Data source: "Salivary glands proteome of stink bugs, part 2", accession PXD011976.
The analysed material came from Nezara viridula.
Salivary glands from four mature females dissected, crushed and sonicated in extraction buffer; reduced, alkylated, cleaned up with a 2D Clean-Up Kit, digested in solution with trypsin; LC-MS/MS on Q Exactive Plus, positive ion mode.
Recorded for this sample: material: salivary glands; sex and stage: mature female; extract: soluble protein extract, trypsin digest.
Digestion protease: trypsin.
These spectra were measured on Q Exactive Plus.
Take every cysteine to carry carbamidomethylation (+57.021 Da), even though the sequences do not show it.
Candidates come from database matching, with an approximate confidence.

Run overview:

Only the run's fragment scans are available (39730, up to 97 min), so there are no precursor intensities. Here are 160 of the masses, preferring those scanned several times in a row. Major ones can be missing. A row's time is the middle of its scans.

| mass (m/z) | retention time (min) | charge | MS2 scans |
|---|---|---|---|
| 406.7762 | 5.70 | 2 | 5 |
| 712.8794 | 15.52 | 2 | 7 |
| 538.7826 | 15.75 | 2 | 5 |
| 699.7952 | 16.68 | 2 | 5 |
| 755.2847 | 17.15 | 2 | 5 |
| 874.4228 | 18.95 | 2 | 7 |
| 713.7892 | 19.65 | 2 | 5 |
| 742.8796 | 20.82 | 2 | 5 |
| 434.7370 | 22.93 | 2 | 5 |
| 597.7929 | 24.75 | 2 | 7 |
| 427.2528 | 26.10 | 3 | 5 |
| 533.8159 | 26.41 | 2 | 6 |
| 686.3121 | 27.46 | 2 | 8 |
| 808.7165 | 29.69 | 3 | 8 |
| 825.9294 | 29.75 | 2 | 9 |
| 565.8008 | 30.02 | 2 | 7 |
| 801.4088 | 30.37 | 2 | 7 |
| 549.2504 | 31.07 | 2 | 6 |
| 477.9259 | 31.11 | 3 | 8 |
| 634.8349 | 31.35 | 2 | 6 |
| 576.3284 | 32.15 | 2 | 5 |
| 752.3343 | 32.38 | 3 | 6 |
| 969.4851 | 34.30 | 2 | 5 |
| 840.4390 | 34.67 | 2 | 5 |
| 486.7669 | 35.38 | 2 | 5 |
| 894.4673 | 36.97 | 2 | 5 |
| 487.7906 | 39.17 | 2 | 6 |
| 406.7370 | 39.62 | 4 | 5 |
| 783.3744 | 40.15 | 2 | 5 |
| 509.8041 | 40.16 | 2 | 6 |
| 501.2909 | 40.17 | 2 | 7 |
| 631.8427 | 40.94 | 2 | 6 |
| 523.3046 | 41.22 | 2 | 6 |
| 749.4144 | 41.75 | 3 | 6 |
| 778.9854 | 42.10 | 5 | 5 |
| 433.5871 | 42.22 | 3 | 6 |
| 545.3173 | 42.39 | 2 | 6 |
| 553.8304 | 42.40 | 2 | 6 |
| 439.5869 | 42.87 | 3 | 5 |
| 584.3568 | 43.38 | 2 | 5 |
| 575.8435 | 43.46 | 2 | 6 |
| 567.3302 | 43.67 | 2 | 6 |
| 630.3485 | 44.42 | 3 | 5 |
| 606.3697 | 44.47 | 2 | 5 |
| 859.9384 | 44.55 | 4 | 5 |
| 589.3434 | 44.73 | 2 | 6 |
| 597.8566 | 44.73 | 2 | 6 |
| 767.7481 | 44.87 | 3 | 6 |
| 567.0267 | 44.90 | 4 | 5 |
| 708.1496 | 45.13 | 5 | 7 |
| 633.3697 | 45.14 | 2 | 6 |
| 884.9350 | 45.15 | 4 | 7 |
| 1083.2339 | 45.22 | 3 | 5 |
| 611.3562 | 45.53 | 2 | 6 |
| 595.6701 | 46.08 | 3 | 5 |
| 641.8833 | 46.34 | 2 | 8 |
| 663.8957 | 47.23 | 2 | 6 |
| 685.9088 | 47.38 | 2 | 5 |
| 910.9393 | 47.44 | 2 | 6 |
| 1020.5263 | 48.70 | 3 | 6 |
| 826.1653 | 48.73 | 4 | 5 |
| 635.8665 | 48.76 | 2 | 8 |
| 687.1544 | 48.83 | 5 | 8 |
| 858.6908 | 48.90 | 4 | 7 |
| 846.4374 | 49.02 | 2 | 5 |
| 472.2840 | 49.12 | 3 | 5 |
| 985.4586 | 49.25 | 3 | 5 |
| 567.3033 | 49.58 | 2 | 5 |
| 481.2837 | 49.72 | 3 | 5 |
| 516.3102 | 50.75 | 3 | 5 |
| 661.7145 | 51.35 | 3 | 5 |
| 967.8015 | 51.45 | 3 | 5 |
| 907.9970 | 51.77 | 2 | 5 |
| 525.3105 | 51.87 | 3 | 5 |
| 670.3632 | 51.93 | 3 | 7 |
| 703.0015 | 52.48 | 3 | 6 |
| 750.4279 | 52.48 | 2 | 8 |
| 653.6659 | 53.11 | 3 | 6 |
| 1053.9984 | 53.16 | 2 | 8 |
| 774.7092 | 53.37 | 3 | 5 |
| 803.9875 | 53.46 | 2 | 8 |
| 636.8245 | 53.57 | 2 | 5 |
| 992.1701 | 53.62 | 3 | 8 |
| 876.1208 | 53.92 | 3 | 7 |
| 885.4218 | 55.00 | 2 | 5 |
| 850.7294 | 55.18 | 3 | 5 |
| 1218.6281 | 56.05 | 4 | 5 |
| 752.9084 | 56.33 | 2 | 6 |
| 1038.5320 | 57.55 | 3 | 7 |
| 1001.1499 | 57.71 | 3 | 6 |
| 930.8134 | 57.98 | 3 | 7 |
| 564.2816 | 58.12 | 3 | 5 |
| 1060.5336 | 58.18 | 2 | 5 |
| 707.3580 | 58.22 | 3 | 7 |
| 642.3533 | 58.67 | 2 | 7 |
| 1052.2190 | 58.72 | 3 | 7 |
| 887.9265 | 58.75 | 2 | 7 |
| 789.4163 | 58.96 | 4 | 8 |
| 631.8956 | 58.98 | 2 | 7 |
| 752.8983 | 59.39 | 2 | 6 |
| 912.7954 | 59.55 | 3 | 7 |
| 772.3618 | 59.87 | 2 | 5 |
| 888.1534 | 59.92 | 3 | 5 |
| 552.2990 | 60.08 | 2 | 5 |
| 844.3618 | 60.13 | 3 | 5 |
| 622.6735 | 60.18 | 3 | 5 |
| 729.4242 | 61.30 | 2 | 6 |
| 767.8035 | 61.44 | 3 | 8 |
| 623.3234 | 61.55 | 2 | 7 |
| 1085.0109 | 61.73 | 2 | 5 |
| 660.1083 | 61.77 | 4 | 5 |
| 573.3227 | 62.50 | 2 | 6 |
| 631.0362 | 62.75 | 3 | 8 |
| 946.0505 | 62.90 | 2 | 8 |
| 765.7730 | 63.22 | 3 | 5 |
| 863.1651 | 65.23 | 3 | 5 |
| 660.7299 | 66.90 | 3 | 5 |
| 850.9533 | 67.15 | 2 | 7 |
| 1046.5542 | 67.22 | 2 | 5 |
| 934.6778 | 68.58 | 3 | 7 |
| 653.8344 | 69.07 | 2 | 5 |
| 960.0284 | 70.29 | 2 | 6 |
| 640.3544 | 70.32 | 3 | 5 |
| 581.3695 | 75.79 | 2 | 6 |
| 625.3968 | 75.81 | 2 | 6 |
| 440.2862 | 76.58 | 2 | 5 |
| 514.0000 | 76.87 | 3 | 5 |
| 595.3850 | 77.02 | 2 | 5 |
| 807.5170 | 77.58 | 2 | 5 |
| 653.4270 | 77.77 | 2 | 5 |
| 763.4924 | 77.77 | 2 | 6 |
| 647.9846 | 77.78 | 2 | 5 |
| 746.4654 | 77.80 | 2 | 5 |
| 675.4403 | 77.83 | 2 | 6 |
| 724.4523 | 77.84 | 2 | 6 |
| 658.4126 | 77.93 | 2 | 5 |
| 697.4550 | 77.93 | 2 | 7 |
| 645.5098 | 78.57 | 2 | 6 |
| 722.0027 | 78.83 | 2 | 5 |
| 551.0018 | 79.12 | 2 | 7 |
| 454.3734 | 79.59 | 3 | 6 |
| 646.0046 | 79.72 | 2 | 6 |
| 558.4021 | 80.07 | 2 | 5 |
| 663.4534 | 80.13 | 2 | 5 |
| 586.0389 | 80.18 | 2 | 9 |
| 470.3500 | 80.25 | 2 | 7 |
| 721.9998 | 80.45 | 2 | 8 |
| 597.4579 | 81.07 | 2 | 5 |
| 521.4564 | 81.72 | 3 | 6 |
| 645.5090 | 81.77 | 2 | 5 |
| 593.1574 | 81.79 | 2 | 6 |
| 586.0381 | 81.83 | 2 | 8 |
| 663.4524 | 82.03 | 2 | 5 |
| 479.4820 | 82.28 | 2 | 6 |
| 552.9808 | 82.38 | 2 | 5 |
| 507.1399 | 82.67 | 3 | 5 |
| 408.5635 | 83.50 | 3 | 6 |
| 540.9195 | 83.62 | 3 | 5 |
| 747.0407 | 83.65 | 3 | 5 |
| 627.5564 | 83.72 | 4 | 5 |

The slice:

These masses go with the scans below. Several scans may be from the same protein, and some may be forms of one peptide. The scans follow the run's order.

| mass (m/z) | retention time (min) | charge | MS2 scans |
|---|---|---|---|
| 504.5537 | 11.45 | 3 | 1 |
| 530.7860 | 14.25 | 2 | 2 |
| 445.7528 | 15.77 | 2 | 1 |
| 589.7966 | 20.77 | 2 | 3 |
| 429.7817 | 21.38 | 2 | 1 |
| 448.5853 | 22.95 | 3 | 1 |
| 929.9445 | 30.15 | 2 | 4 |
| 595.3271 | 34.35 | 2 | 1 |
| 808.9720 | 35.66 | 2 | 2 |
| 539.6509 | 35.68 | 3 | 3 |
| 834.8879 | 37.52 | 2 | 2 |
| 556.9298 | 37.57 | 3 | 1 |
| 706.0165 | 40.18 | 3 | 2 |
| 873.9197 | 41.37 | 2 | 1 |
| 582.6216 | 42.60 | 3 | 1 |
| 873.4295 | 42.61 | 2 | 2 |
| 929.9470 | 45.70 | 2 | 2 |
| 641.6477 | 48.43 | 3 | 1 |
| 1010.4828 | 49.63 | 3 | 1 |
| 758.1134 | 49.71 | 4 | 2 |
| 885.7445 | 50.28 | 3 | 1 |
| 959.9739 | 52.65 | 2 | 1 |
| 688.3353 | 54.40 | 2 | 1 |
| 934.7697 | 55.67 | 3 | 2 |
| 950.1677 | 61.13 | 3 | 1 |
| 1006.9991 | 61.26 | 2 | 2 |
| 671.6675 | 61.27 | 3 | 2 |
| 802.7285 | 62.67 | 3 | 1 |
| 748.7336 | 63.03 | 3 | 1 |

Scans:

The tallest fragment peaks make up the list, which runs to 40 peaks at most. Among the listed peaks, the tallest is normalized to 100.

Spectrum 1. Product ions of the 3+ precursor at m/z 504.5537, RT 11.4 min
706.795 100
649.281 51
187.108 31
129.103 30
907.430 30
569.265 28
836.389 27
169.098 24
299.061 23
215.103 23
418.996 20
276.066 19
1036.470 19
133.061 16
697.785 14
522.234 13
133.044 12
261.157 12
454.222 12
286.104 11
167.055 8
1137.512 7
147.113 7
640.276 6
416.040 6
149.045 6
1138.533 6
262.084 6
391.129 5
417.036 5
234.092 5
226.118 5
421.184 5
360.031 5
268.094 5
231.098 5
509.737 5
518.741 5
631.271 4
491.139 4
Annotation: {"y1 +K": 147.113, "y2 +N": 261.157, "y3 +C": 421.184, "y4 +T": 522.234, "y7 +GKE": 836.389, "y8 +A": 907.430, "y8^2": 454.222, "y9 +E": 1036.470, "y9^2": 518.741, "y10 +T": 1137.512, "y10^2": 569.265, "y11^2 +C": 649.281, "y12^2 +D": 706.795, "b2 +VD": 215.103, "y1-H2O": 129.103, "y9-H2O^2": 509.737, "y11-H2O^2": 640.276, "y12-H2O^2": 697.785, "a2": 187.108, "internal-TE": 231.098, "internal-CT-CO": 234.092, "internal-CT": 262.084, "internal-DC": 276.066, "internal-CTE": 391.129, "imm C(cam)": 133.044}
Rank 1: VDCTEAGKETCNK [confident, 99%]
Protein: Protein disulfide-isomerase (NEZAVI_LOCUS3568, A0A9P0H442)

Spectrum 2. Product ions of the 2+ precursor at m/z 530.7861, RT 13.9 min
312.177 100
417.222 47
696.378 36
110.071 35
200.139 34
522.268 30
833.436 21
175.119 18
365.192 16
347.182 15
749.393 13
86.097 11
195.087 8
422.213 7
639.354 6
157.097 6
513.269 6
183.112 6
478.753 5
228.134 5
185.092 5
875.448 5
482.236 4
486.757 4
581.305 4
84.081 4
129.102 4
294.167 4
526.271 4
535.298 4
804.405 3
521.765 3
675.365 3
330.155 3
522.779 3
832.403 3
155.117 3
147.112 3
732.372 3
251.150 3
Annotation: {"y1 +R": 175.119, "y2 +H": 312.177, "y4 +VD": 526.271, "y5 +L": 639.354, "y6 +G": 696.378, "y7 +H": 833.436, "y7^2": 417.222, "b2 +NI": 228.134, "b3 +H": 365.192, "b4 +G": 422.213, "b5 +L": 535.298, "b7 +VD": 749.393, "y2-H2O": 294.167, "b3-H2O": 347.182, "b7-NH3": 732.372, "a2": 200.139, "precursor-NH3^2": 522.268, "internal-HG": 195.087, "internal-IH": 251.150, "imm L/I": 86.097, "imm H": 110.071}
Rank 1: NIHGLVDHR [confident, 99%]
Protein: Protein disulfide-isomerase (NEZAVI_LOCUS3568, A0A9P0H442)

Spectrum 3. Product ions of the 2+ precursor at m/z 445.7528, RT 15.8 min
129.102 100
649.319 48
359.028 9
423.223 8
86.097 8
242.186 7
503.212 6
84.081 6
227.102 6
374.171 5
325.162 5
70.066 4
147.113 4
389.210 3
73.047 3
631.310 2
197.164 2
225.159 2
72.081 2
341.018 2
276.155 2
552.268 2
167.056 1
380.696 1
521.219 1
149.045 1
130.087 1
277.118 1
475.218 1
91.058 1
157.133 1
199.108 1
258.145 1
Annotation: {"y1 +K": 147.113, "y2 +E": 276.155, "y3 +F": 423.223, "y4 +E": 552.268, "y5 +P": 649.319, "y5^2": 325.162, "y6^2 +K": 389.210, "b2 +LK": 242.186, "y1-H2O": 129.102, "y1-NH3": 130.087, "y2-H2O": 258.145, "y5-H2O": 631.310, "y6-NH3^2": 380.696, "b2-NH3": 225.159, "internal-PEF": 374.171, "internal-PEFE": 503.212, "imm P": 70.066, "imm K-NH3": 84.081, "imm L/I": 86.097}
Rank 1: LKPEFEK [confident, 98%]
Protein: Protein disulfide-isomerase (NEZAVI_LOCUS3568, A0A9P0H442)

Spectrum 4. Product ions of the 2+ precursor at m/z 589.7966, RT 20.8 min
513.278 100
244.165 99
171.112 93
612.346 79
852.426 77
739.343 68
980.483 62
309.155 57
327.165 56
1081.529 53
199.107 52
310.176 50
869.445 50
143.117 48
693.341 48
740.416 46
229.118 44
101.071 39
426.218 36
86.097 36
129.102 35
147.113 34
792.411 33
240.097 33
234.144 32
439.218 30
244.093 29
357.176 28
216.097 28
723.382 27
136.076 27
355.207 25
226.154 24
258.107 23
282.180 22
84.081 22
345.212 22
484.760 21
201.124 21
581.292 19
Annotation: none
Rank 1: no reliable match

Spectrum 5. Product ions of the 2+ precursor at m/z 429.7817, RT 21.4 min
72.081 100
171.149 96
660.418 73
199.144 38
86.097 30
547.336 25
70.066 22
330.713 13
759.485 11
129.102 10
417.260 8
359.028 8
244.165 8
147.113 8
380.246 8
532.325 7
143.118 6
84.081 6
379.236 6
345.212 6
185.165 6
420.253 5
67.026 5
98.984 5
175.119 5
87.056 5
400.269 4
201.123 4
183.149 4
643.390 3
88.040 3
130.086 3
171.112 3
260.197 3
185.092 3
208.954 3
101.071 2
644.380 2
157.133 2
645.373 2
Annotation: {"y1 +K": 147.113, "y2 +P": 244.165, "y3 +R": 400.269, "y4 +F": 547.336, "y5 +L": 660.418, "y5^2": 330.713, "y6 +V": 759.485, "y6^2": 380.246, "b2 +VV": 199.144, "y1-H2O": 129.102, "y1-NH3": 130.086, "y5-NH3": 643.390, "a2": 171.149, "internal-LFR": 417.260, "imm P": 70.066, "imm V": 72.081, "imm K-NH3": 84.081, "imm L/I": 86.097}
Rank 1: VVLFRPK [confident, 99%]
Protein: Protein disulfide-isomerase (NEZAVI_LOCUS3568, A0A9P0H442)

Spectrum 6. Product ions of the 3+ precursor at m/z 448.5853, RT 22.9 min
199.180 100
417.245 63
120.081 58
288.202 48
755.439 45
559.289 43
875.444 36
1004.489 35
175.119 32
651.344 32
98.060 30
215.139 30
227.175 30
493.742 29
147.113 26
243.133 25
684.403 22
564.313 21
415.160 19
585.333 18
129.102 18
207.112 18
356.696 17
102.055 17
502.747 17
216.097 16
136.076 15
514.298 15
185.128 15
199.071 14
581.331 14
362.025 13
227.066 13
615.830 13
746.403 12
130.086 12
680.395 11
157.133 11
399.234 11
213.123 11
Annotation: {"y1 +K": 147.113, "y6": 746.403, "y7 +E": 875.444, "y8 +E": 1004.489, "y8^2": 502.747, "y9^2 +I": 559.289, "y10^2 +L": 615.830, "b2 +LL": 227.175, "y1-H2O": 129.102, "y1-NH3": 130.086, "y8-H2O^2": 493.742, "a2": 199.180, "imm E": 102.055}
Rank 1: LLIEEEENKVK [confident, 99%]
Protein: Ubiquitin carboxyl-terminal hydrolase (NEZAVI_LOCUS5711, A0A9P0EHL9)

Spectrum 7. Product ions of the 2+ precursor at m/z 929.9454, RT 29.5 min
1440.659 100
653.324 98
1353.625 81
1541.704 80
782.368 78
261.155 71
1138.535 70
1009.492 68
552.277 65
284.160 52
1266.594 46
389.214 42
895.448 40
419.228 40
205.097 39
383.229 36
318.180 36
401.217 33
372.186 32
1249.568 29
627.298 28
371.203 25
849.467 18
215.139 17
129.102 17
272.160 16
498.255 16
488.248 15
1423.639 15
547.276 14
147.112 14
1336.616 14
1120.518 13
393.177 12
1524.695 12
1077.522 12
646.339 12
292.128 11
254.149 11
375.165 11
Annotation: {"y1 +K": 147.112, "y2 +N": 261.155, "y3 +Q": 389.214, "y4 +Y": 552.277, "y5 +T": 653.324, "y6 +E": 782.368, "y7 +L": 895.448, "y8 +N": 1009.492, "y9 +E": 1138.535, "y10 +Q": 1266.594, "y11 +S": 1353.625, "y12 +S": 1440.659, "y13 +T": 1541.704, "b2 +FG": 205.097, "b3 +I": 318.180, "b4 +T": 419.228, "b10": 1077.522, "y1-H2O": 129.102, "y3-H2O": 371.203, "y3-NH3": 372.186, "y9-H2O": 1120.518, "y10-NH3": 1249.568, "y12-NH3": 1423.639, "b4-H2O": 401.217, "b5-H2O": 488.248, "internal-IT": 215.139, "internal-GIT-H2O": 254.149, "internal-GIT": 272.160, "internal-YQ": 292.128, "internal-TYQ-H2O": 375.165, "internal-TYQ": 393.177}
Rank 1: FGITSSQENLETYQNK [confident, 99%]
Protein: Protein disulfide-isomerase (NEZAVI_LOCUS3568, A0A9P0H442)

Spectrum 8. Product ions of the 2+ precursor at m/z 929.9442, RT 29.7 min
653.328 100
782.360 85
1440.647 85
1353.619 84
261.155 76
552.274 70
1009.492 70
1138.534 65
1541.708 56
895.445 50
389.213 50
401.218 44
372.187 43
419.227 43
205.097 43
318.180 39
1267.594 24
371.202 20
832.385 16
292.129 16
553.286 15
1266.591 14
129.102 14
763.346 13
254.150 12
The same precursor as scan 7 and at about the same time. Recurring here: that scan's y6, y7, y8, y9, y10, y11, y12 and y13.
Annotation: {"y2 +NK": 261.155, "y3 +Q": 389.213, "y4 +Y": 552.274, "y5 +T": 653.328, "y6 +E": 782.360, "y7 +L": 895.445, "y8 +N": 1009.492, "y9 +E": 1138.534, "y10 +Q": 1266.591, "y11 +S": 1353.619, "y12 +S": 1440.647, "y13 +T": 1541.708, "b2 +FG": 205.097, "b3 +I": 318.180, "b4 +T": 419.227, "y1-H2O": 129.102, "y3-H2O": 371.202, "y3-NH3": 372.187, "b4-H2O": 401.218, "b8-H2O": 832.385, "internal-YQ": 292.129}
Rank 1: FGITSSQENLETYQNK [confident, 99%]
Protein: Protein disulfide-isomerase (NEZAVI_LOCUS3568, A0A9P0H442)

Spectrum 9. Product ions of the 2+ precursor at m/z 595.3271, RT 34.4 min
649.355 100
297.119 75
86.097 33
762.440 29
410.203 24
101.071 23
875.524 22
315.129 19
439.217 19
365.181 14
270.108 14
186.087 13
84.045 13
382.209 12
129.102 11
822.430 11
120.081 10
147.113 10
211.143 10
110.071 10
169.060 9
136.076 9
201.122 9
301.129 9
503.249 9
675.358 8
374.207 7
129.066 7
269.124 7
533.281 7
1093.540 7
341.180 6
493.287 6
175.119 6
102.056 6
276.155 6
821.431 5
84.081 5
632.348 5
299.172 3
Annotation: {"y1 +K": 147.113, "y2 +E": 276.155, "y3 +Y": 439.217, "y5 +PL": 649.355, "y6 +L": 762.440, "y7 +L": 875.524, "b3 +EGQ": 315.129, "y1-H2O": 129.102, "y8-H2O^2": 493.287, "b2-H2O": 169.060, "b3-H2O": 297.119, "b4-H2O": 410.203, "a1": 102.056, "internal-GQ": 186.087, "internal-LP": 211.143, "internal-GQL": 299.172, "internal-PLY": 374.207, "internal-PLYE": 503.249, "imm E-H2O": 84.045, "imm K-NH3": 84.081, "imm L/I": 86.097, "imm Q": 101.071, "imm Y": 136.076}
Rank 1: EGQLLPLYEK [confident, 99%]
Protein: Ubiquitin carboxyl-terminal hydrolase (NEZAVI_LOCUS5711, A0A9P0EHL9)

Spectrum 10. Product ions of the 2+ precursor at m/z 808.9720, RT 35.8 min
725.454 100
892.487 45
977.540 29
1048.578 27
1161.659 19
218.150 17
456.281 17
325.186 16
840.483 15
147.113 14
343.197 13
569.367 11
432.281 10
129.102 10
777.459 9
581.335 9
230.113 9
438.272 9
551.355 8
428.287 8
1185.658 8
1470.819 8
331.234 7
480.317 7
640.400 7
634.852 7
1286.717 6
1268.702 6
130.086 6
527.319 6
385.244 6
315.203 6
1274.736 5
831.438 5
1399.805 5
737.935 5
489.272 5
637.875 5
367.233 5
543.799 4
Annotation: {"y1 +K": 147.113, "y2 +A": 218.150, "y3 +L": 331.234, "y4 +T": 432.281, "y7 +PPV": 725.454, "y8 +D": 840.483, "y9 +H": 977.540, "y9^2": 489.272, "y10 +A": 1048.578, "y11 +L": 1161.659, "y11^2": 581.335, "y12 +L": 1274.736, "y12^2": 637.875, "y14^2 +SL": 737.935, "b3 +AAS": 230.113, "b4 +L": 343.197, "b5 +L": 456.281, "b6 +L": 569.367, "b7 +A": 640.400, "b8 +H": 777.459, "b9 +D": 892.487, "b11^2 +PP": 543.799, "b12 +V": 1185.658, "b13 +T": 1286.717, "b14 +L": 1399.805, "b15 +A": 1470.819, "y1-H2O": 129.102, "y1-NH3": 130.086, "b4-H2O": 325.186, "b5-H2O": 438.272, "b6-H2O": 551.355, "b13-H2O": 1268.702, "b13-H2O^2": 634.852, "a4": 315.203, "a5": 428.287, "internal-ASLL": 385.244}
Rank 1: AASLLLAHDPPVTLAK [confident, 99%]
Protein: Protein disulfide-isomerase (NEZAVI_LOCUS3568, A0A9P0H442)

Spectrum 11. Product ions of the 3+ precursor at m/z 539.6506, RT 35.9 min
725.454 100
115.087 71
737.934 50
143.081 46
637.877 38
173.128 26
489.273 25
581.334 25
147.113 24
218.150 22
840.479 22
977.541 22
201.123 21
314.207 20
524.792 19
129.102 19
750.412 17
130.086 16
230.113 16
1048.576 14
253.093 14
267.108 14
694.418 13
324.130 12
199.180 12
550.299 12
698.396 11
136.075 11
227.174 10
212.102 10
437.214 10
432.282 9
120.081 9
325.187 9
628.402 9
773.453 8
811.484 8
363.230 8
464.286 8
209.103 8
Same neutral mass as scan 10, in a different charge state and at about the same time. The peaks in common include that scan's y7, y8, y9, y9^2, y10, y11^2, y12^2 and y14^2.
Annotation: {"y1 +K": 147.113, "y2 +A": 218.150, "y4 +TL": 432.282, "y6 +PV": 628.402, "y7 +P": 725.454, "y7^2": 363.230, "y8 +D": 840.479, "y9 +H": 977.541, "y9^2": 489.273, "y10 +A": 1048.576, "y10^2": 524.792, "y11^2 +L": 581.334, "y12^2 +L": 637.877, "y13^2 +L": 694.418, "y14^2 +S": 737.934, "y15^2 +A": 773.453, "b2 +AA": 143.081, "b3 +S": 230.113, "y1-H2O": 129.102, "y1-NH3": 130.086, "y2-NH3": 201.123, "y3-NH3": 314.207, "b3-H2O": 212.102, "b4-H2O": 325.187, "a2": 115.087, "internal-LL-CO": 199.180, "internal-AH": 209.103, "internal-LL": 227.174, "internal-HD": 253.093, "internal-AHD": 324.130, "internal-LAHD": 437.214}
Rank 1: AASLLLAHDPPVTLAK [confident, 99%]
Protein: Protein disulfide-isomerase (NEZAVI_LOCUS3568, A0A9P0H442)

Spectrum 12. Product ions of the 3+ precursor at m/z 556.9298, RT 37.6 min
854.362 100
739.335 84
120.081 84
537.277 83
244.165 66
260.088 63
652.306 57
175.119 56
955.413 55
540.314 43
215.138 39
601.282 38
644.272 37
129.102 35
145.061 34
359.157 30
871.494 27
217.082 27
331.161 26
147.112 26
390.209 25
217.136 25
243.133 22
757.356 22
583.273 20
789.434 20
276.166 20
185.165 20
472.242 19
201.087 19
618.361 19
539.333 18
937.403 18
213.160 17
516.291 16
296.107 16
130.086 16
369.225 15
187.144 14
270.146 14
Annotation: {"y1 +R": 175.119, "y2 +T": 276.166, "y3 +N": 390.209, "y4 +F": 537.277, "y5 +D": 652.306, "y6 +S": 739.335, "y7 +D": 854.362, "y8 +T": 955.413, "b2 +SG": 145.061, "b3 +D": 260.088, "b4 +V": 359.157, "b5 +L": 472.242, "b6 +E": 601.282, "y8-H2O": 937.403, "b6-H2O": 583.273, "a4": 331.161, "internal-VL-CO": 185.165, "internal-LT-CO": 187.144, "internal-VL": 213.160, "internal-LT": 215.138, "internal-TD": 217.082, "internal-LE": 243.133, "imm F": 120.081}
Rank 1: SGDVLELTDSDFNTR [confident, 99%]
Protein: Protein disulfide-isomerase (NEZAVI_LOCUS3568, A0A9P0H442)

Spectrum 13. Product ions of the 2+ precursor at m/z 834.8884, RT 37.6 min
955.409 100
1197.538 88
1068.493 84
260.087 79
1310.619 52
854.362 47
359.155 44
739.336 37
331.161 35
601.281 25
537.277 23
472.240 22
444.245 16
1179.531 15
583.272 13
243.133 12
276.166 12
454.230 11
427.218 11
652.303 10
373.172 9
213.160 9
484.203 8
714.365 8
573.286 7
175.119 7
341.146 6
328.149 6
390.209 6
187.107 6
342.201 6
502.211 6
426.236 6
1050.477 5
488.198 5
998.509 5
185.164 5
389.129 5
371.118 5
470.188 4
Same neutral mass as scan 12, in a different charge state and at about the same time. Shared peaks include that scan's y1, y2, y3, y4, y5, y6, y7 and y8.
Annotation: {"y1 +R": 175.119, "y2 +T": 276.166, "y3 +N": 390.209, "y4 +F": 537.277, "y5 +D": 652.303, "y6 +S": 739.336, "y7 +D": 854.362, "y8 +T": 955.409, "y9 +L": 1068.493, "y10 +E": 1197.538, "y11 +L": 1310.619, "b3 +SGD": 260.087, "b4 +V": 359.155, "b5 +L": 472.240, "b6 +E": 601.281, "b7 +L": 714.365, "y9-H2O": 1050.477, "y10-H2O": 1179.531, "b4-H2O": 341.146, "b5-H2O": 454.230, "b6-H2O": 583.272, "a4": 331.161, "a5": 444.245, "a6": 573.286, "internal-VL-CO": 185.164, "internal-VL": 213.160, "internal-LE": 243.133, "internal-VLE": 342.201}
Rank 1: SGDVLELTDSDFNTR [confident, 99%]
Protein: Protein disulfide-isomerase (NEZAVI_LOCUS3568, A0A9P0H442)

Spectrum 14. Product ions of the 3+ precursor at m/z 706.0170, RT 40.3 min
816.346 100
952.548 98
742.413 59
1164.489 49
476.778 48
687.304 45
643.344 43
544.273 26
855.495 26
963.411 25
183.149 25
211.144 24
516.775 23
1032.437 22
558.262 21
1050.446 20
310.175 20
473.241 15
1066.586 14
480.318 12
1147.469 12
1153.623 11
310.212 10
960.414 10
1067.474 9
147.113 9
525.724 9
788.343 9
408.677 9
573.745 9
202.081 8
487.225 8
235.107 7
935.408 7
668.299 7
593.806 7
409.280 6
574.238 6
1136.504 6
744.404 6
Annotation: {"y1 +K": 147.113, "y2 +Y": 310.175, "y3 +Y": 473.241, "y4 +A": 544.273, "y5 +V": 643.344, "y6 +V": 742.413, "y7 +L": 855.495, "y8 +P": 952.548, "y8^2": 476.778, "y9 +N": 1066.586, "y10 +S": 1153.623, "b4": 487.225, "b5 +A": 558.262, "b6 +E": 687.304, "b7 +E": 816.346, "b7^2": 408.677, "b8 +F": 963.411, "b9 +S": 1050.446, "b9^2": 525.724, "b10 +N": 1164.489, "b9-H2O": 1032.437, "b10-NH3": 1147.469, "b10-H2O^2": 573.745, "b10-NH3^2": 574.238, "internal-PL-CO": 183.149, "internal-SN": 202.081, "internal-PL": 211.144, "internal-FS": 235.107, "internal-PLV": 310.212, "internal-PLVV": 409.280, "internal-PLVVA": 480.318}
Rank 1: TRDNAEEFSNPLVVAYYK [confident, 99%]
Protein: Protein disulfide-isomerase (NEZAVI_LOCUS3568, A0A9P0H442)

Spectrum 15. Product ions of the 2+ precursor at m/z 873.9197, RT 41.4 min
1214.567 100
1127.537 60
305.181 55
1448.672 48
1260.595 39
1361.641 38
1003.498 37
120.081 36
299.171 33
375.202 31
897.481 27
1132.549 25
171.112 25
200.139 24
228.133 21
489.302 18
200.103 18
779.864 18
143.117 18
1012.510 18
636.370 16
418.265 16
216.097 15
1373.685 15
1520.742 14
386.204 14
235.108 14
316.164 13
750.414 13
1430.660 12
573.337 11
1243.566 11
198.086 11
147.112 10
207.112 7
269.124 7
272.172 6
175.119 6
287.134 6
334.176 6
Annotation: {"y1 +K": 147.112, "y3 +SA": 305.181, "y4 +I": 418.265, "y5 +A": 489.302, "y6 +F": 636.370, "y7 +N": 750.414, "y8 +F": 897.481, "y9 +D": 1012.510, "y10 +N(deam)": 1127.537, "y11 +S": 1214.567, "y12 +F": 1361.641, "y13 +S": 1448.672, "b2 +VA": 171.112, "b3 +Q": 299.171, "b4 +S": 386.204, "y2-H2O": 200.139, "y13-H2O": 1430.660, "y14-H2O^2": 779.864, "a2": 143.117, "internal-QS-H2O": 198.086, "internal-AQ": 200.103, "internal-SF-CO": 207.112, "internal-QS": 216.097, "internal-SF": 235.108, "internal-AQS-H2O": 269.124, "internal-AQS": 287.134, "imm F": 120.081}
Rank 1: VAQSFSN(deam)DFNFAISAK [confident, 99%]
Protein: Protein disulfide-isomerase (NEZAVI_LOCUS3568, A0A9P0H442)

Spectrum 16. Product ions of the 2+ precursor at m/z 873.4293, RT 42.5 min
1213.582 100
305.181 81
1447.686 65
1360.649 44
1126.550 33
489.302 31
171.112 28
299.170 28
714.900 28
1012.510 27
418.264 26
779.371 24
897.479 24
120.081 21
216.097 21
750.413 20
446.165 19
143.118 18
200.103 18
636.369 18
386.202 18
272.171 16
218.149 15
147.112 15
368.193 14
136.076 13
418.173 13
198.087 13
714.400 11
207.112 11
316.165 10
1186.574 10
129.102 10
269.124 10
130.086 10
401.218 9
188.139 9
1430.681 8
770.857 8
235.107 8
Against scan 15, the neutral mass is about 0.98 Da lighter. Recurring here: that scan's y1, y3, y4, y5, y6, y7, y8 and y9. Shifted by that mass: scan 15's y10 to 1126.550, y11 to 1213.582, y12 to 1360.649, y13 to 1447.686.
Annotation: {"y1 +K": 147.112, "y2 +A": 218.149, "y3 +S": 305.181, "y4 +I": 418.264, "y5 +A": 489.302, "y6 +F": 636.369, "y7 +N": 750.413, "y8 +F": 897.479, "y9 +D": 1012.510, "y10 +N": 1126.550, "y11 +S": 1213.582, "y12 +F": 1360.649, "y13 +S": 1447.686, "b2 +VA": 171.112, "b3 +Q": 299.170, "b4 +S": 386.202, "y1-H2O": 129.102, "y1-NH3": 130.086, "y14-H2O^2": 779.371, "b4-H2O": 368.193, "a2": 143.118, "internal-QS-H2O": 198.087, "internal-AQ": 200.103, "internal-SF-CO": 207.112, "internal-QS": 216.097, "internal-SF": 235.107, "imm F": 120.081}
Rank 1: VAQSFSNDFNFAISAK [confident, 99%]
Protein: Protein disulfide-isomerase (NEZAVI_LOCUS3568, A0A9P0H442)

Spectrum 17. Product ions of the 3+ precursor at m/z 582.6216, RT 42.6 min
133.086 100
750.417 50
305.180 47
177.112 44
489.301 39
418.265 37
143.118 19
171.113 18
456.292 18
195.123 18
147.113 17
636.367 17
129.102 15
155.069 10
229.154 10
Same neutral mass as scan 16, in a different charge state and at about the same time. Recurring here: that scan's b2, y1, y3, y4, y5, y6 and y7.
Annotation: {"y1 +K": 147.113, "y3 +SA": 305.180, "y4 +I": 418.265, "y5 +A": 489.301, "y6 +F": 636.367, "y7 +N": 750.417, "b2 +VA": 171.113, "y1-H2O": 129.102, "a2": 143.118}
Rank 1: VAQSFSNDFNFAISAK [probable, 90%]
Protein: Protein disulfide-isomerase (NEZAVI_LOCUS3568, A0A9P0H442)

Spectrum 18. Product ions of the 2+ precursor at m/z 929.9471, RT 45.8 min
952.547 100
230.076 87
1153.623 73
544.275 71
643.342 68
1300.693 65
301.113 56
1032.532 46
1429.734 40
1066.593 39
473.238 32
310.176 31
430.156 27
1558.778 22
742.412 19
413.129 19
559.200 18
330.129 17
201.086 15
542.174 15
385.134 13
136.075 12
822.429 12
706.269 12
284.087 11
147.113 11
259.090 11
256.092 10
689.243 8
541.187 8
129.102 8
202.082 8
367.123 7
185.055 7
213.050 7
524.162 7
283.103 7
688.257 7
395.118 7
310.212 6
Compared with scan 14, the neutral mass is about 257.15 Da lighter. The peaks in common include that scan's y2, y3, y4, y5, y6, y8, y9 and y10. Moved by the same mass: that scan's b4 to 230.076 (b2 here), b5 to 301.113 (b3 here), b6 to 430.156 (b4 here), b7 to 559.200 (b5 here), b8 to 706.269 (b6 here).
Annotation: {"y1 +K": 147.113, "y2 +Y": 310.176, "y3 +Y": 473.238, "y4 +A": 544.275, "y5 +V": 643.342, "y6 +V": 742.412, "y8 +PL": 952.547, "y9 +N": 1066.593, "y10 +S": 1153.623, "y11 +F": 1300.693, "y12 +E": 1429.734, "y13 +E": 1558.778, "b2 +DN": 230.076, "b3 +A": 301.113, "b4 +E": 430.156, "b5 +E": 559.200, "b6 +F": 706.269, "y1-H2O": 129.102, "b2-NH3": 213.050, "b3-H2O": 283.103, "b3-NH3": 284.087, "b4-NH3": 413.129, "b5-H2O": 541.187, "b5-NH3": 542.174, "b6-H2O": 688.257, "b6-NH3": 689.243, "a2": 202.082, "internal-AE": 201.086, "internal-EE": 259.090, "internal-PLV": 310.212, "internal-AEE": 330.129, "imm Y": 136.075}
Rank 1: DNAEEFSNPLVVAYYK [confident, 99%]
Protein: Protein disulfide-isomerase (NEZAVI_LOCUS3568, A0A9P0H442)

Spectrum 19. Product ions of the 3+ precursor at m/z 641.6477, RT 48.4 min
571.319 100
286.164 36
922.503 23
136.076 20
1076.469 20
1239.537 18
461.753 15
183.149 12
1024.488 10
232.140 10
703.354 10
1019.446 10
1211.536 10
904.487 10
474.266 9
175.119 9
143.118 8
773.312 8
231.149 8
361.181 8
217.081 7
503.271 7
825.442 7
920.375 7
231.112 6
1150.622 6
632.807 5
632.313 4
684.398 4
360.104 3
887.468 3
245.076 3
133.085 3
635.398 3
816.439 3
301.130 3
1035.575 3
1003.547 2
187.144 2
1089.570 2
Annotation: {"y1 +R": 175.119, "y2 +G": 232.140, "y3 +E": 361.181, "y4 +I": 474.266, "y5 +P": 571.319, "y5^2": 286.164, "y6 +I": 684.398, "y8 +GY": 904.487, "y9 +V": 1003.547, "y10 +F": 1150.622, "b2 +DE": 245.076, "b3 +D": 360.104, "b6 +IYH": 773.312, "b7 +F": 920.375, "b8 +V": 1019.446, "b9 +G": 1076.469, "b10 +Y": 1239.537, "y8-NH3": 887.468, "a2": 217.081, "a10": 1211.536, "internal-YH": 301.130, "imm Y": 136.076}
Rank 1: DEDIYHFVGYIPIEGR [confident, 99%]
Protein: Ubiquitin carboxyl-terminal hydrolase (NEZAVI_LOCUS5711, A0A9P0EHL9)

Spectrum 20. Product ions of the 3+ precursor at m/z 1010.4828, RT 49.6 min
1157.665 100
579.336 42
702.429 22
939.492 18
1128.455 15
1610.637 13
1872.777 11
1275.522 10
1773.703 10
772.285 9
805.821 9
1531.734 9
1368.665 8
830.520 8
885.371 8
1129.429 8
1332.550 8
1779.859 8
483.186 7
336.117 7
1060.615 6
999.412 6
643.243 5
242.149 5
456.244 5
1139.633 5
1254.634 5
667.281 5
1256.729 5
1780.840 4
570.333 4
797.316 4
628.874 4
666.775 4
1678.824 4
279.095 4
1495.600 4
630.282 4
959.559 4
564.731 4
Annotation: {"y6": 702.429, "y7 +K": 830.520, "y8 +E": 959.559, "y9 +T": 1060.615, "y10 +P": 1157.665, "y10^2": 579.336, "y11 +V": 1256.729, "y11^2": 628.874, "b5": 643.243, "b6 +E": 772.285, "b7 +L": 885.371, "b8 +N": 999.412, "b9 +E": 1128.455, "b9^2": 564.731, "b10 +F": 1275.522, "b11 +G": 1332.550, "b11^2": 666.775, "b12 +Y": 1495.600, "b13 +D": 1610.637, "b13^2": 805.821, "b14 +Y": 1773.703, "b15 +V": 1872.777, "y10-H2O^2": 570.333, "b13-NH3^2": 797.316, "internal-YD": 279.095, "internal-GYD": 336.117, "internal-PTEK": 456.244, "internal-FGYD": 483.186, "b11^2 13C": 667.281}
Rank 1: DDFQHELNEFGYDYVPTEKPIVFAR [confident, 99%]
Protein: Protein disulfide-isomerase (NEZAVI_LOCUS3568, A0A9P0H442)
Likely also present: IQTFYNDSLPIVEYYR/2 at m/z 1011.00, with b2 242.149, y4 630.282, y7 939.492, y10 1254.634, y12 1531.734, y14 1779.859

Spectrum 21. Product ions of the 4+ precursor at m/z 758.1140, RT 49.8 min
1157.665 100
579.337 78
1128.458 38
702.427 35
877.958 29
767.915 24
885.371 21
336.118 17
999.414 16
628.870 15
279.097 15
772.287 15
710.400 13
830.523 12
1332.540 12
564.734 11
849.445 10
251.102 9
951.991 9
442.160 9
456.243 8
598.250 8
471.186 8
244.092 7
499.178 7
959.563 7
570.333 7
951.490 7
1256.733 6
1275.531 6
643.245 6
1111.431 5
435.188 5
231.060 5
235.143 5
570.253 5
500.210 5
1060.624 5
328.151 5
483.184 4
The same neutral mass as scan 20, at another charge and at about the same time. Recurring here: scan 20's b11, y6, y7, y8, y10, y10^2, y11 and y11^2.
Annotation: {"y6": 702.427, "y7 +K": 830.523, "y8 +E": 959.563, "y10 +PT": 1157.665, "y10^2": 579.337, "y11 +V": 1256.733, "y11^2": 628.870, "y12^2 +Y": 710.400, "y13^2 +D": 767.915, "y14^2 +Y": 849.445, "y15^2 +G": 877.958, "y16^2 +F": 951.490, "b2 +DD": 231.060, "b5 +FQH": 643.245, "b6 +E": 772.287, "b7 +L": 885.371, "b8 +N": 999.414, "b8^2": 500.210, "b9 +E": 1128.458, "b9^2": 564.734, "b10 +F": 1275.531, "b11 +G": 1332.540, "y10-H2O^2": 570.333, "b9-NH3": 1111.431, "internal-NE": 244.092, "internal-YD-CO": 251.102, "internal-YD": 279.097, "internal-PTE": 328.151, "internal-GYD": 336.118, "internal-YDY": 442.160, "internal-PTEK": 456.243, "internal-FGYD": 483.184, "internal-GYDY": 499.178, "y16^2 13C": 951.991}
Rank 1: DDFQHELNEFGYDYVPTEKPIVFAR [confident, 99%]
Protein: Protein disulfide-isomerase (NEZAVI_LOCUS3568, A0A9P0H442)

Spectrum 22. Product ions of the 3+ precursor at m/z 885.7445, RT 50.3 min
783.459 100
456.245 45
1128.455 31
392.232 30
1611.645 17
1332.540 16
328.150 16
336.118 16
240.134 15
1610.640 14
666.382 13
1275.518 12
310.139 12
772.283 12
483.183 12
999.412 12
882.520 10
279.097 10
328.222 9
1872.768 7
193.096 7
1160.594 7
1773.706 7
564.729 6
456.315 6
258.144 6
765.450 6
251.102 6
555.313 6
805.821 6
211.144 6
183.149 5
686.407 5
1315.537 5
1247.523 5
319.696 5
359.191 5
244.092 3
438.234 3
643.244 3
Against scan 20, this peptide measures about 374.21 Da lighter. Shared peaks include that scan's b9, b9^2, b10, b11, b13, b13^2, b14 and b15. Shifted by that mass, divided by the ion's charge: that scan's y6 to 328.222 (y3 here), y7 to 456.315 (y4 here), y9 to 686.407 (y6 here), y10 to 783.459 (y7 here), y10^2 to 392.232 (y7^2 here).
Annotation: {"y3 +PIV": 328.222, "y4 +K": 456.315, "y6 +TE": 686.407, "y7 +P": 783.459, "y7^2": 392.232, "y8 +V": 882.520, "b5": 643.244, "b6 +E": 772.283, "b8 +LN": 999.412, "b9 +E": 1128.455, "b9^2": 564.729, "b10 +F": 1275.518, "b11 +G": 1332.540, "b13 +YD": 1610.640, "b13^2": 805.821, "b14 +Y": 1773.706, "b15 +V": 1872.768, "y7-H2O": 765.450, "b11-NH3": 1315.537, "a10": 1247.523, "internal-PI-CO": 183.149, "internal-PI": 211.144, "internal-EK-H2O": 240.134, "internal-NE": 244.092, "internal-YD-CO": 251.102, "internal-EK": 258.144, "internal-YD": 279.097, "internal-PTE-H2O": 310.139, "internal-PTE": 328.150, "internal-GYD": 336.118, "internal-TEK": 359.191, "internal-PTEK": 456.245, "internal-FGYD": 483.183, "internal-PTEKPI": 666.382, "b13 13C": 1611.645}
Rank 1: DDFQHELNEFGYDYVPTEKPIV [confident, 99%]
Protein: Protein disulfide-isomerase (NEZAVI_LOCUS3568, A0A9P0H442)

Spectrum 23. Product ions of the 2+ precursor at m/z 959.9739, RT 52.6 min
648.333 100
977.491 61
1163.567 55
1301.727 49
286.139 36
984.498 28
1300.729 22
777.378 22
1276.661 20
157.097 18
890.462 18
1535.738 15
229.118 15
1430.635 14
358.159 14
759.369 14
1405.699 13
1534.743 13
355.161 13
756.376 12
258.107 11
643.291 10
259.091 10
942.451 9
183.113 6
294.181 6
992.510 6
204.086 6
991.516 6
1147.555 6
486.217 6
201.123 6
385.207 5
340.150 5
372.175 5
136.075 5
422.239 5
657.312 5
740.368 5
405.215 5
Annotation: {"y2 +FK": 294.181, "y3 +Q": 422.239, "y5 +PE": 648.333, "y6 +E": 777.378, "y7 +L": 890.462, "y8 +S": 977.491, "y9 +W": 1163.567, "y10 +L": 1276.661, "y11 +E": 1405.699, "y12 +E": 1534.743, "b2 +GV": 157.097, "b3 +E": 286.139, "b4 +V": 385.207, "b6 +EE": 643.291, "b7 +L": 756.376, "b8 +W": 942.451, "y3-NH3": 405.215, "y6-H2O": 759.369, "internal-SL-H2O": 183.113, "internal-SL": 201.123, "internal-VE": 229.118, "internal-EQ": 258.107, "internal-EE": 259.091, "internal-EVE-H2O": 340.150, "internal-PEQ": 355.161, "internal-EVE": 358.159, "internal-EEL": 372.175, "y12 13C": 1535.738}
Rank 1: GVEVEELWSLEPEQFK [confident, 99%]
Protein: Ubiquitin carboxyl-terminal hydrolase (NEZAVI_LOCUS5711, A0A9P0EHL9)

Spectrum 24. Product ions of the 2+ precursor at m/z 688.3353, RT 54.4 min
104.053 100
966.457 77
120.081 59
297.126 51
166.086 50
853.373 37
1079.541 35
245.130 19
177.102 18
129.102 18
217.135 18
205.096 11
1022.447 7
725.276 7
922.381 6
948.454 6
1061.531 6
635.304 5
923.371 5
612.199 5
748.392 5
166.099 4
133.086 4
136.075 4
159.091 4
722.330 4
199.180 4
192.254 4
Annotation: {"y1 +F": 166.086, "y2 +M": 297.126, "b5": 635.304, "b6 +S": 722.330, "b7 +M": 853.373, "b8 +L": 966.457, "b9 +I": 1079.541, "b8-H2O": 948.454, "b9-H2O": 1061.531, "internal-ML-CO": 217.135, "internal-ML": 245.130, "imm M": 104.053, "imm F": 120.081, "imm Y": 136.075}
Rank 1: IKDYDSMLIMF [confident, 98%]
Protein: Protein disulfide-isomerase (NEZAVI_LOCUS3568, A0A9P0H442)

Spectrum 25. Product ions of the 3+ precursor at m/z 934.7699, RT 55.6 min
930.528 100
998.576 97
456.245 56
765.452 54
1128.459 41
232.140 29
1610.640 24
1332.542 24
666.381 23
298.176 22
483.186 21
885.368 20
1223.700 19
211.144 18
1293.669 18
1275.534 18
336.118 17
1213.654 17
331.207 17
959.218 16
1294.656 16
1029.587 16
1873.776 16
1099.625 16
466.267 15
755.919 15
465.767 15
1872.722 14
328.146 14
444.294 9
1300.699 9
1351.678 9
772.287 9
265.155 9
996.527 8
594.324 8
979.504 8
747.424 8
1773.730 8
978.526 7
Against scan 22, this peptide measures about 147.08 Da heavier. Shared peaks include that scan's b6, b9, b10, b11 and b13. Moved by the same mass, divided by the ion's charge: that scan's y7 to 930.528 (y8 here), y7^2 to 465.767 (y8^2 here), y8 to 1029.587 (y9 here).
Annotation: {"y2 +VF": 265.155, "y8": 930.528, "y8^2": 465.767, "y9 +V": 1029.587, "b6": 772.287, "b7 +L": 885.368, "b9 +NE": 1128.459, "b10 +F": 1275.534, "b11 +G": 1332.542, "b13 +YD": 1610.640, "internal-VPT": 298.176, "internal-GYD": 336.118, "internal-PTEK": 456.245, "internal-FGYD": 483.186, "internal-PTEKPI": 666.381, "y8^2 13C": 466.267}
Rank 1: DDFQHELNEFGYDYVPTEKPIVF [probable, 90%]
Protein: Protein disulfide-isomerase (NEZAVI_LOCUS3568, A0A9P0H442)

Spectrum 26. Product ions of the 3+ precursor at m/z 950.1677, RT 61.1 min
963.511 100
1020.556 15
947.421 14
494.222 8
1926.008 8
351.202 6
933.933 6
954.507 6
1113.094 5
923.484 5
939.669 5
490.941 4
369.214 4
Annotation: {"y16": 1926.008, "y16^2": 963.511, "b9": 923.484, "b10 +P": 1020.556, "y16-H2O^2": 954.507, "b5-H2O": 494.222}
Rank 1: EGPIDLGQIPPDSDWIDFVRPIIQK [possible, 60%]
Protein: Ubiquitin carboxyl-terminal hydrolase (NEZAVI_LOCUS5711, A0A9P0EHL9), if the peptide is right

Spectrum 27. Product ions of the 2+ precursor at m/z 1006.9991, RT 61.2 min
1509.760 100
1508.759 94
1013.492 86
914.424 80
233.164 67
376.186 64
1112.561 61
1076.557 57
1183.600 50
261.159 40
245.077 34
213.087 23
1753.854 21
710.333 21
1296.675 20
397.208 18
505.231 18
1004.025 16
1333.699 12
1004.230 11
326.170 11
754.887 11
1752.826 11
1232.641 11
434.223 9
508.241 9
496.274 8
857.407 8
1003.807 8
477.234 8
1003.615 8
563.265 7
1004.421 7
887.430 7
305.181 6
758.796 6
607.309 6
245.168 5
Annotation: {"y3 +SAK": 305.181, "y4 +E": 434.223, "y5 +E": 563.265, "y6 +F": 710.333, "y7 +F": 857.407, "y8 +G": 914.424, "y9 +V": 1013.492, "y10 +V": 1112.561, "y11 +A": 1183.600, "y12 +L": 1296.675, "y14 +PD": 1508.759, "y14^2": 754.887, "y16 +DE": 1752.826, "b2 +FL": 261.159, "b3 +D": 376.186, "b4 +E": 505.231, "a2": 233.164, "a4": 477.234, "internal-PD": 213.087, "internal-DE": 245.077, "internal-PDL": 326.170, "internal-PDLA": 397.208, "internal-PDLAV": 496.274, "y14 13C": 1509.760}
Rank 1: FLDEPDLAVVGFFEESAK [confident, 99%]
Protein: Protein disulfide-isomerase (NEZAVI_LOCUS3568, A0A9P0H442)

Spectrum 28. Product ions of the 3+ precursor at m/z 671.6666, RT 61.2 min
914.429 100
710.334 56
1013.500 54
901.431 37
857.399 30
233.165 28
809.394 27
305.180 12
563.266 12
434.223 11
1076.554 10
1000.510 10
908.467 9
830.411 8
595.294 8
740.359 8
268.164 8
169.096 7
Same neutral mass as scan 27, at another charge and at about the same time. Recurring here: scan 27's y3, y4, y5, y6, y7, y8 and y9.
Annotation: {"y3 +SAK": 305.180, "y4 +E": 434.223, "y5 +E": 563.266, "y6 +F": 710.334, "y7 +F": 857.399, "y8 +G": 914.429, "y9 +V": 1013.500, "b8": 901.431, "b9 +V": 1000.510, "a2": 233.165}
Rank 1: FLDEPDLAVVGFFEESAK [probable, 90%]
Protein: Protein disulfide-isomerase (NEZAVI_LOCUS3568, A0A9P0H442)

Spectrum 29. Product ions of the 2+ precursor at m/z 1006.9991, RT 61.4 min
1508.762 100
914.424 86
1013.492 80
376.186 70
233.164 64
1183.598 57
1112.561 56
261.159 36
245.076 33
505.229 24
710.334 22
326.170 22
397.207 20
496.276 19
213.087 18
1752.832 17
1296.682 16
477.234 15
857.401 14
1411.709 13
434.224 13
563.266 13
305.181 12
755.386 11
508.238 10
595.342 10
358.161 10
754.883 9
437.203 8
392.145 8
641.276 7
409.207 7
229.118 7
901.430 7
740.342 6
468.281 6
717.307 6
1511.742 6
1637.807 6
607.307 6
The same precursor as scan 27 and at about the same time. The peaks in common include scan 27's y8, y9, y10, y11, y12, y14, y14^2 and y16.
Annotation: {"y3 +SAK": 305.181, "y4 +E": 434.224, "y5 +E": 563.266, "y6 +F": 710.334, "y7 +F": 857.401, "y8 +G": 914.424, "y9 +V": 1013.492, "y10 +V": 1112.561, "y11 +A": 1183.598, "y12 +L": 1296.682, "y13 +D": 1411.709, "y14 +P": 1508.762, "y14^2": 754.883, "y15 +E": 1637.807, "y16 +D": 1752.832, "b2 +FL": 261.159, "b3 +D": 376.186, "b4 +E": 505.229, "b6 +PD": 717.307, "b8 +LA": 901.430, "a2": 233.164, "a4": 477.234, "internal-PD": 213.087, "internal-LD": 229.118, "internal-DE": 245.076, "internal-PDL": 326.170, "internal-LDE": 358.161, "internal-PDLA": 397.207, "internal-PDLAV": 496.276, "internal-PDLAVV": 595.342, "y14^2 13C": 755.386}
Rank 1: FLDEPDLAVVGFFEESAK [confident, 99%]
Protein: Protein disulfide-isomerase (NEZAVI_LOCUS3568, A0A9P0H442)

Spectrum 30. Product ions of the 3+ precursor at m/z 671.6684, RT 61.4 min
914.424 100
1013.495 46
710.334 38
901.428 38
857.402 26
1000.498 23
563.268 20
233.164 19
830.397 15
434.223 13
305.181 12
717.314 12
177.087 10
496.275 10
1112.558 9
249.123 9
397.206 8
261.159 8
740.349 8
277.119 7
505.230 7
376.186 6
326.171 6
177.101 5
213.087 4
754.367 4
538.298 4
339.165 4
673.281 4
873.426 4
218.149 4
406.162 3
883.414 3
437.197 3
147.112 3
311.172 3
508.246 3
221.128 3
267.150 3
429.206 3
Same neutral mass as scan 27, at another charge and at about the same time. The peaks in common include that scan's y3, y4, y5, y6, y7, y8, y9 and y10.
Annotation: {"y1 +K": 147.112, "y2 +A": 218.149, "y3 +S": 305.181, "y4 +E": 434.223, "y5 +E": 563.268, "y6 +F": 710.334, "y7 +F": 857.402, "y7^2": 429.206, "y8 +G": 914.424, "y9 +V": 1013.495, "y10 +V": 1112.558, "b2 +FL": 261.159, "b3 +D": 376.186, "b4 +E": 505.230, "b6 +PD": 717.314, "b7 +L": 830.397, "b8 +A": 901.428, "b9 +V": 1000.498, "b8-H2O": 883.414, "a2": 233.164, "internal-PD": 213.087, "internal-FE-CO": 249.123, "internal-FE": 277.119, "internal-PDL": 326.171, "internal-PDLA": 397.206, "internal-FEE": 406.162, "internal-PDLAV": 496.275}
Rank 1: FLDEPDLAVVGFFEESAK [confident, 99%]
Protein: Protein disulfide-isomerase (NEZAVI_LOCUS3568, A0A9P0H442)

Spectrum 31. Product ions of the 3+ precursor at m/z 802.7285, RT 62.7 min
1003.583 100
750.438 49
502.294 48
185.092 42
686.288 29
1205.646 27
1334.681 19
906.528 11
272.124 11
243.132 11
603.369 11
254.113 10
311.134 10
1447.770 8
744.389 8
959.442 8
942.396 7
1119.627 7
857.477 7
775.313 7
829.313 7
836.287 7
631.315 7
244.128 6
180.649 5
Annotation: {"y5": 603.369, "y6 +F": 750.438, "y8 +GV": 906.528, "y9 +P": 1003.583, "y9^2": 502.294, "y11 +SD": 1205.646, "y12 +E": 1334.681, "y13 +I": 1447.770, "b2 +(ac)-AA": 185.092, "b3 +S": 272.124, "b7": 686.288, "b3-H2O": 254.113, "b4-H2O": 311.134, "a3": 244.128, "internal-IE": 243.132}
Rank 1: (ac)-AASGGNWCLIESDPGVFTELIK [probable, 90%]
Protein: Ubiquitin carboxyl-terminal hydrolase (NEZAVI_LOCUS5711, A0A9P0EHL9)

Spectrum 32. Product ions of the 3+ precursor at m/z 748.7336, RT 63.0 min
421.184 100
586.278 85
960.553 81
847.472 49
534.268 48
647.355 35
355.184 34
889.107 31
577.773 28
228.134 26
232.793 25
Annotation: {"y3 +NCK": 421.184, "y4 +L": 534.268, "y5 +L": 647.355, "y7 +SI": 847.472, "y8 +L": 960.553, "b2 +QV": 228.134}
Rank 1: QVINNACATQAILSILLNCK [probable, 90%]
Protein: Ubiquitin carboxyl-terminal hydrolase (NEZAVI_LOCUS5711, A0A9P0EHL9)

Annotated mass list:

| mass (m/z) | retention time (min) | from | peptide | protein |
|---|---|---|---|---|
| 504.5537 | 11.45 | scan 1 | VDCTEAGKETCNK | Protein disulfide-isomerase (A0A9P0H442) |
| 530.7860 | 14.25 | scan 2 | NIHGLVDHR | Protein disulfide-isomerase (A0A9P0H442) |
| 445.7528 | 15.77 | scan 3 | LKPEFEK | Protein disulfide-isomerase (A0A9P0H442) |
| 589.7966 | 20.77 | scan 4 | no label | - |
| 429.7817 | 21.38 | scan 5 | VVLFRPK | Protein disulfide-isomerase (A0A9P0H442) |
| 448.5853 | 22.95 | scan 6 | LLIEEEENKVK | Ubiquitin carboxyl-terminal hydrolase (A0A9P0EHL9) |
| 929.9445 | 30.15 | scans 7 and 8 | FGITSSQENLETYQNK | Protein disulfide-isomerase (A0A9P0H442) |
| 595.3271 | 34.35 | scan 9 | EGQLLPLYEK | Ubiquitin carboxyl-terminal hydrolase (A0A9P0EHL9) |
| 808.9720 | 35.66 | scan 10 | AASLLLAHDPPVTLAK | Protein disulfide-isomerase (A0A9P0H442) |
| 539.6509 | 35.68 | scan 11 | AASLLLAHDPPVTLAK | Protein disulfide-isomerase (A0A9P0H442) |
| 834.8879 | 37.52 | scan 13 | SGDVLELTDSDFNTR | Protein disulfide-isomerase (A0A9P0H442) |
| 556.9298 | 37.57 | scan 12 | SGDVLELTDSDFNTR | Protein disulfide-isomerase (A0A9P0H442) |
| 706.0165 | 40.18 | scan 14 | TRDNAEEFSNPLVVAYYK | Protein disulfide-isomerase (A0A9P0H442) |
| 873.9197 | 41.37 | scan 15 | VAQSFSN(deam)DFNFAISAK | Protein disulfide-isomerase (A0A9P0H442) |
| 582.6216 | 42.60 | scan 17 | VAQSFSNDFNFAISAK | Protein disulfide-isomerase (A0A9P0H442) |
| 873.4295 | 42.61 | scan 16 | VAQSFSNDFNFAISAK | Protein disulfide-isomerase (A0A9P0H442) |
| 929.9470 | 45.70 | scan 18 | DNAEEFSNPLVVAYYK | Protein disulfide-isomerase (A0A9P0H442) |
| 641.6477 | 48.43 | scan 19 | DEDIYHFVGYIPIEGR | Ubiquitin carboxyl-terminal hydrolase (A0A9P0EHL9) |
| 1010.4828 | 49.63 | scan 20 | DDFQHELNEFGYDYVPTEKPIVFAR | Protein disulfide-isomerase (A0A9P0H442) |
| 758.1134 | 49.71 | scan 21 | DDFQHELNEFGYDYVPTEKPIVFAR | Protein disulfide-isomerase (A0A9P0H442) |
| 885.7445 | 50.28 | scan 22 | DDFQHELNEFGYDYVPTEKPIV | Protein disulfide-isomerase (A0A9P0H442) |
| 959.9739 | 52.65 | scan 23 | GVEVEELWSLEPEQFK | Ubiquitin carboxyl-terminal hydrolase (A0A9P0EHL9) |
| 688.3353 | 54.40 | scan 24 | IKDYDSMLIMF | Protein disulfide-isomerase (A0A9P0H442) |
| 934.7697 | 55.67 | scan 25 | DDFQHELNEFGYDYVPTEKPIVF | Protein disulfide-isomerase (A0A9P0H442) |
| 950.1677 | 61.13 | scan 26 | EGPIDLGQIPPDSDWIDFVRPIIQK (uncertain) | Ubiquitin carboxyl-terminal hydrolase (A0A9P0EHL9), if the peptide is right |
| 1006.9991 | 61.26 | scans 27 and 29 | FLDEPDLAVVGFFEESAK | Protein disulfide-isomerase (A0A9P0H442) |
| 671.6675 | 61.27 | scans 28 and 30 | FLDEPDLAVVGFFEESAK | Protein disulfide-isomerase (A0A9P0H442) |
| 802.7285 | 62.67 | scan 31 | (ac)-AASGGNWCLIESDPGVFTELIK | Ubiquitin carboxyl-terminal hydrolase (A0A9P0EHL9) |
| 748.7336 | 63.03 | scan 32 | QVINNACATQAILSILLNCK | Ubiquitin carboxyl-terminal hydrolase (A0A9P0EHL9) |

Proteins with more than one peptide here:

- Scans 1, 2, 3, 5, 7, 8, 10, 11, 12, 13, 14, 15, 16, 17, 18, 20, 21, 22, 24, 25, 27, 28, 29 and 30: 15 peptides of Protein disulfide-isomerase (NEZAVI_LOCUS3568, A0A9P0H442). These scans cover residues 23-48, 59-94, 148-165, 183-205, 233-259 and 279-319 of its 492 residues.
- Scans 6, 9, 19, 23, 31 and 32: 6 peptides of Ubiquitin carboxyl-terminal hydrolase (NEZAVI_LOCUS5711, A0A9P0EHL9). These scans cover residues 2-23, 29-44, 82-101, 159-174, 262-272 and 299-308 of its 323 residues. Scan 26 may belong here too.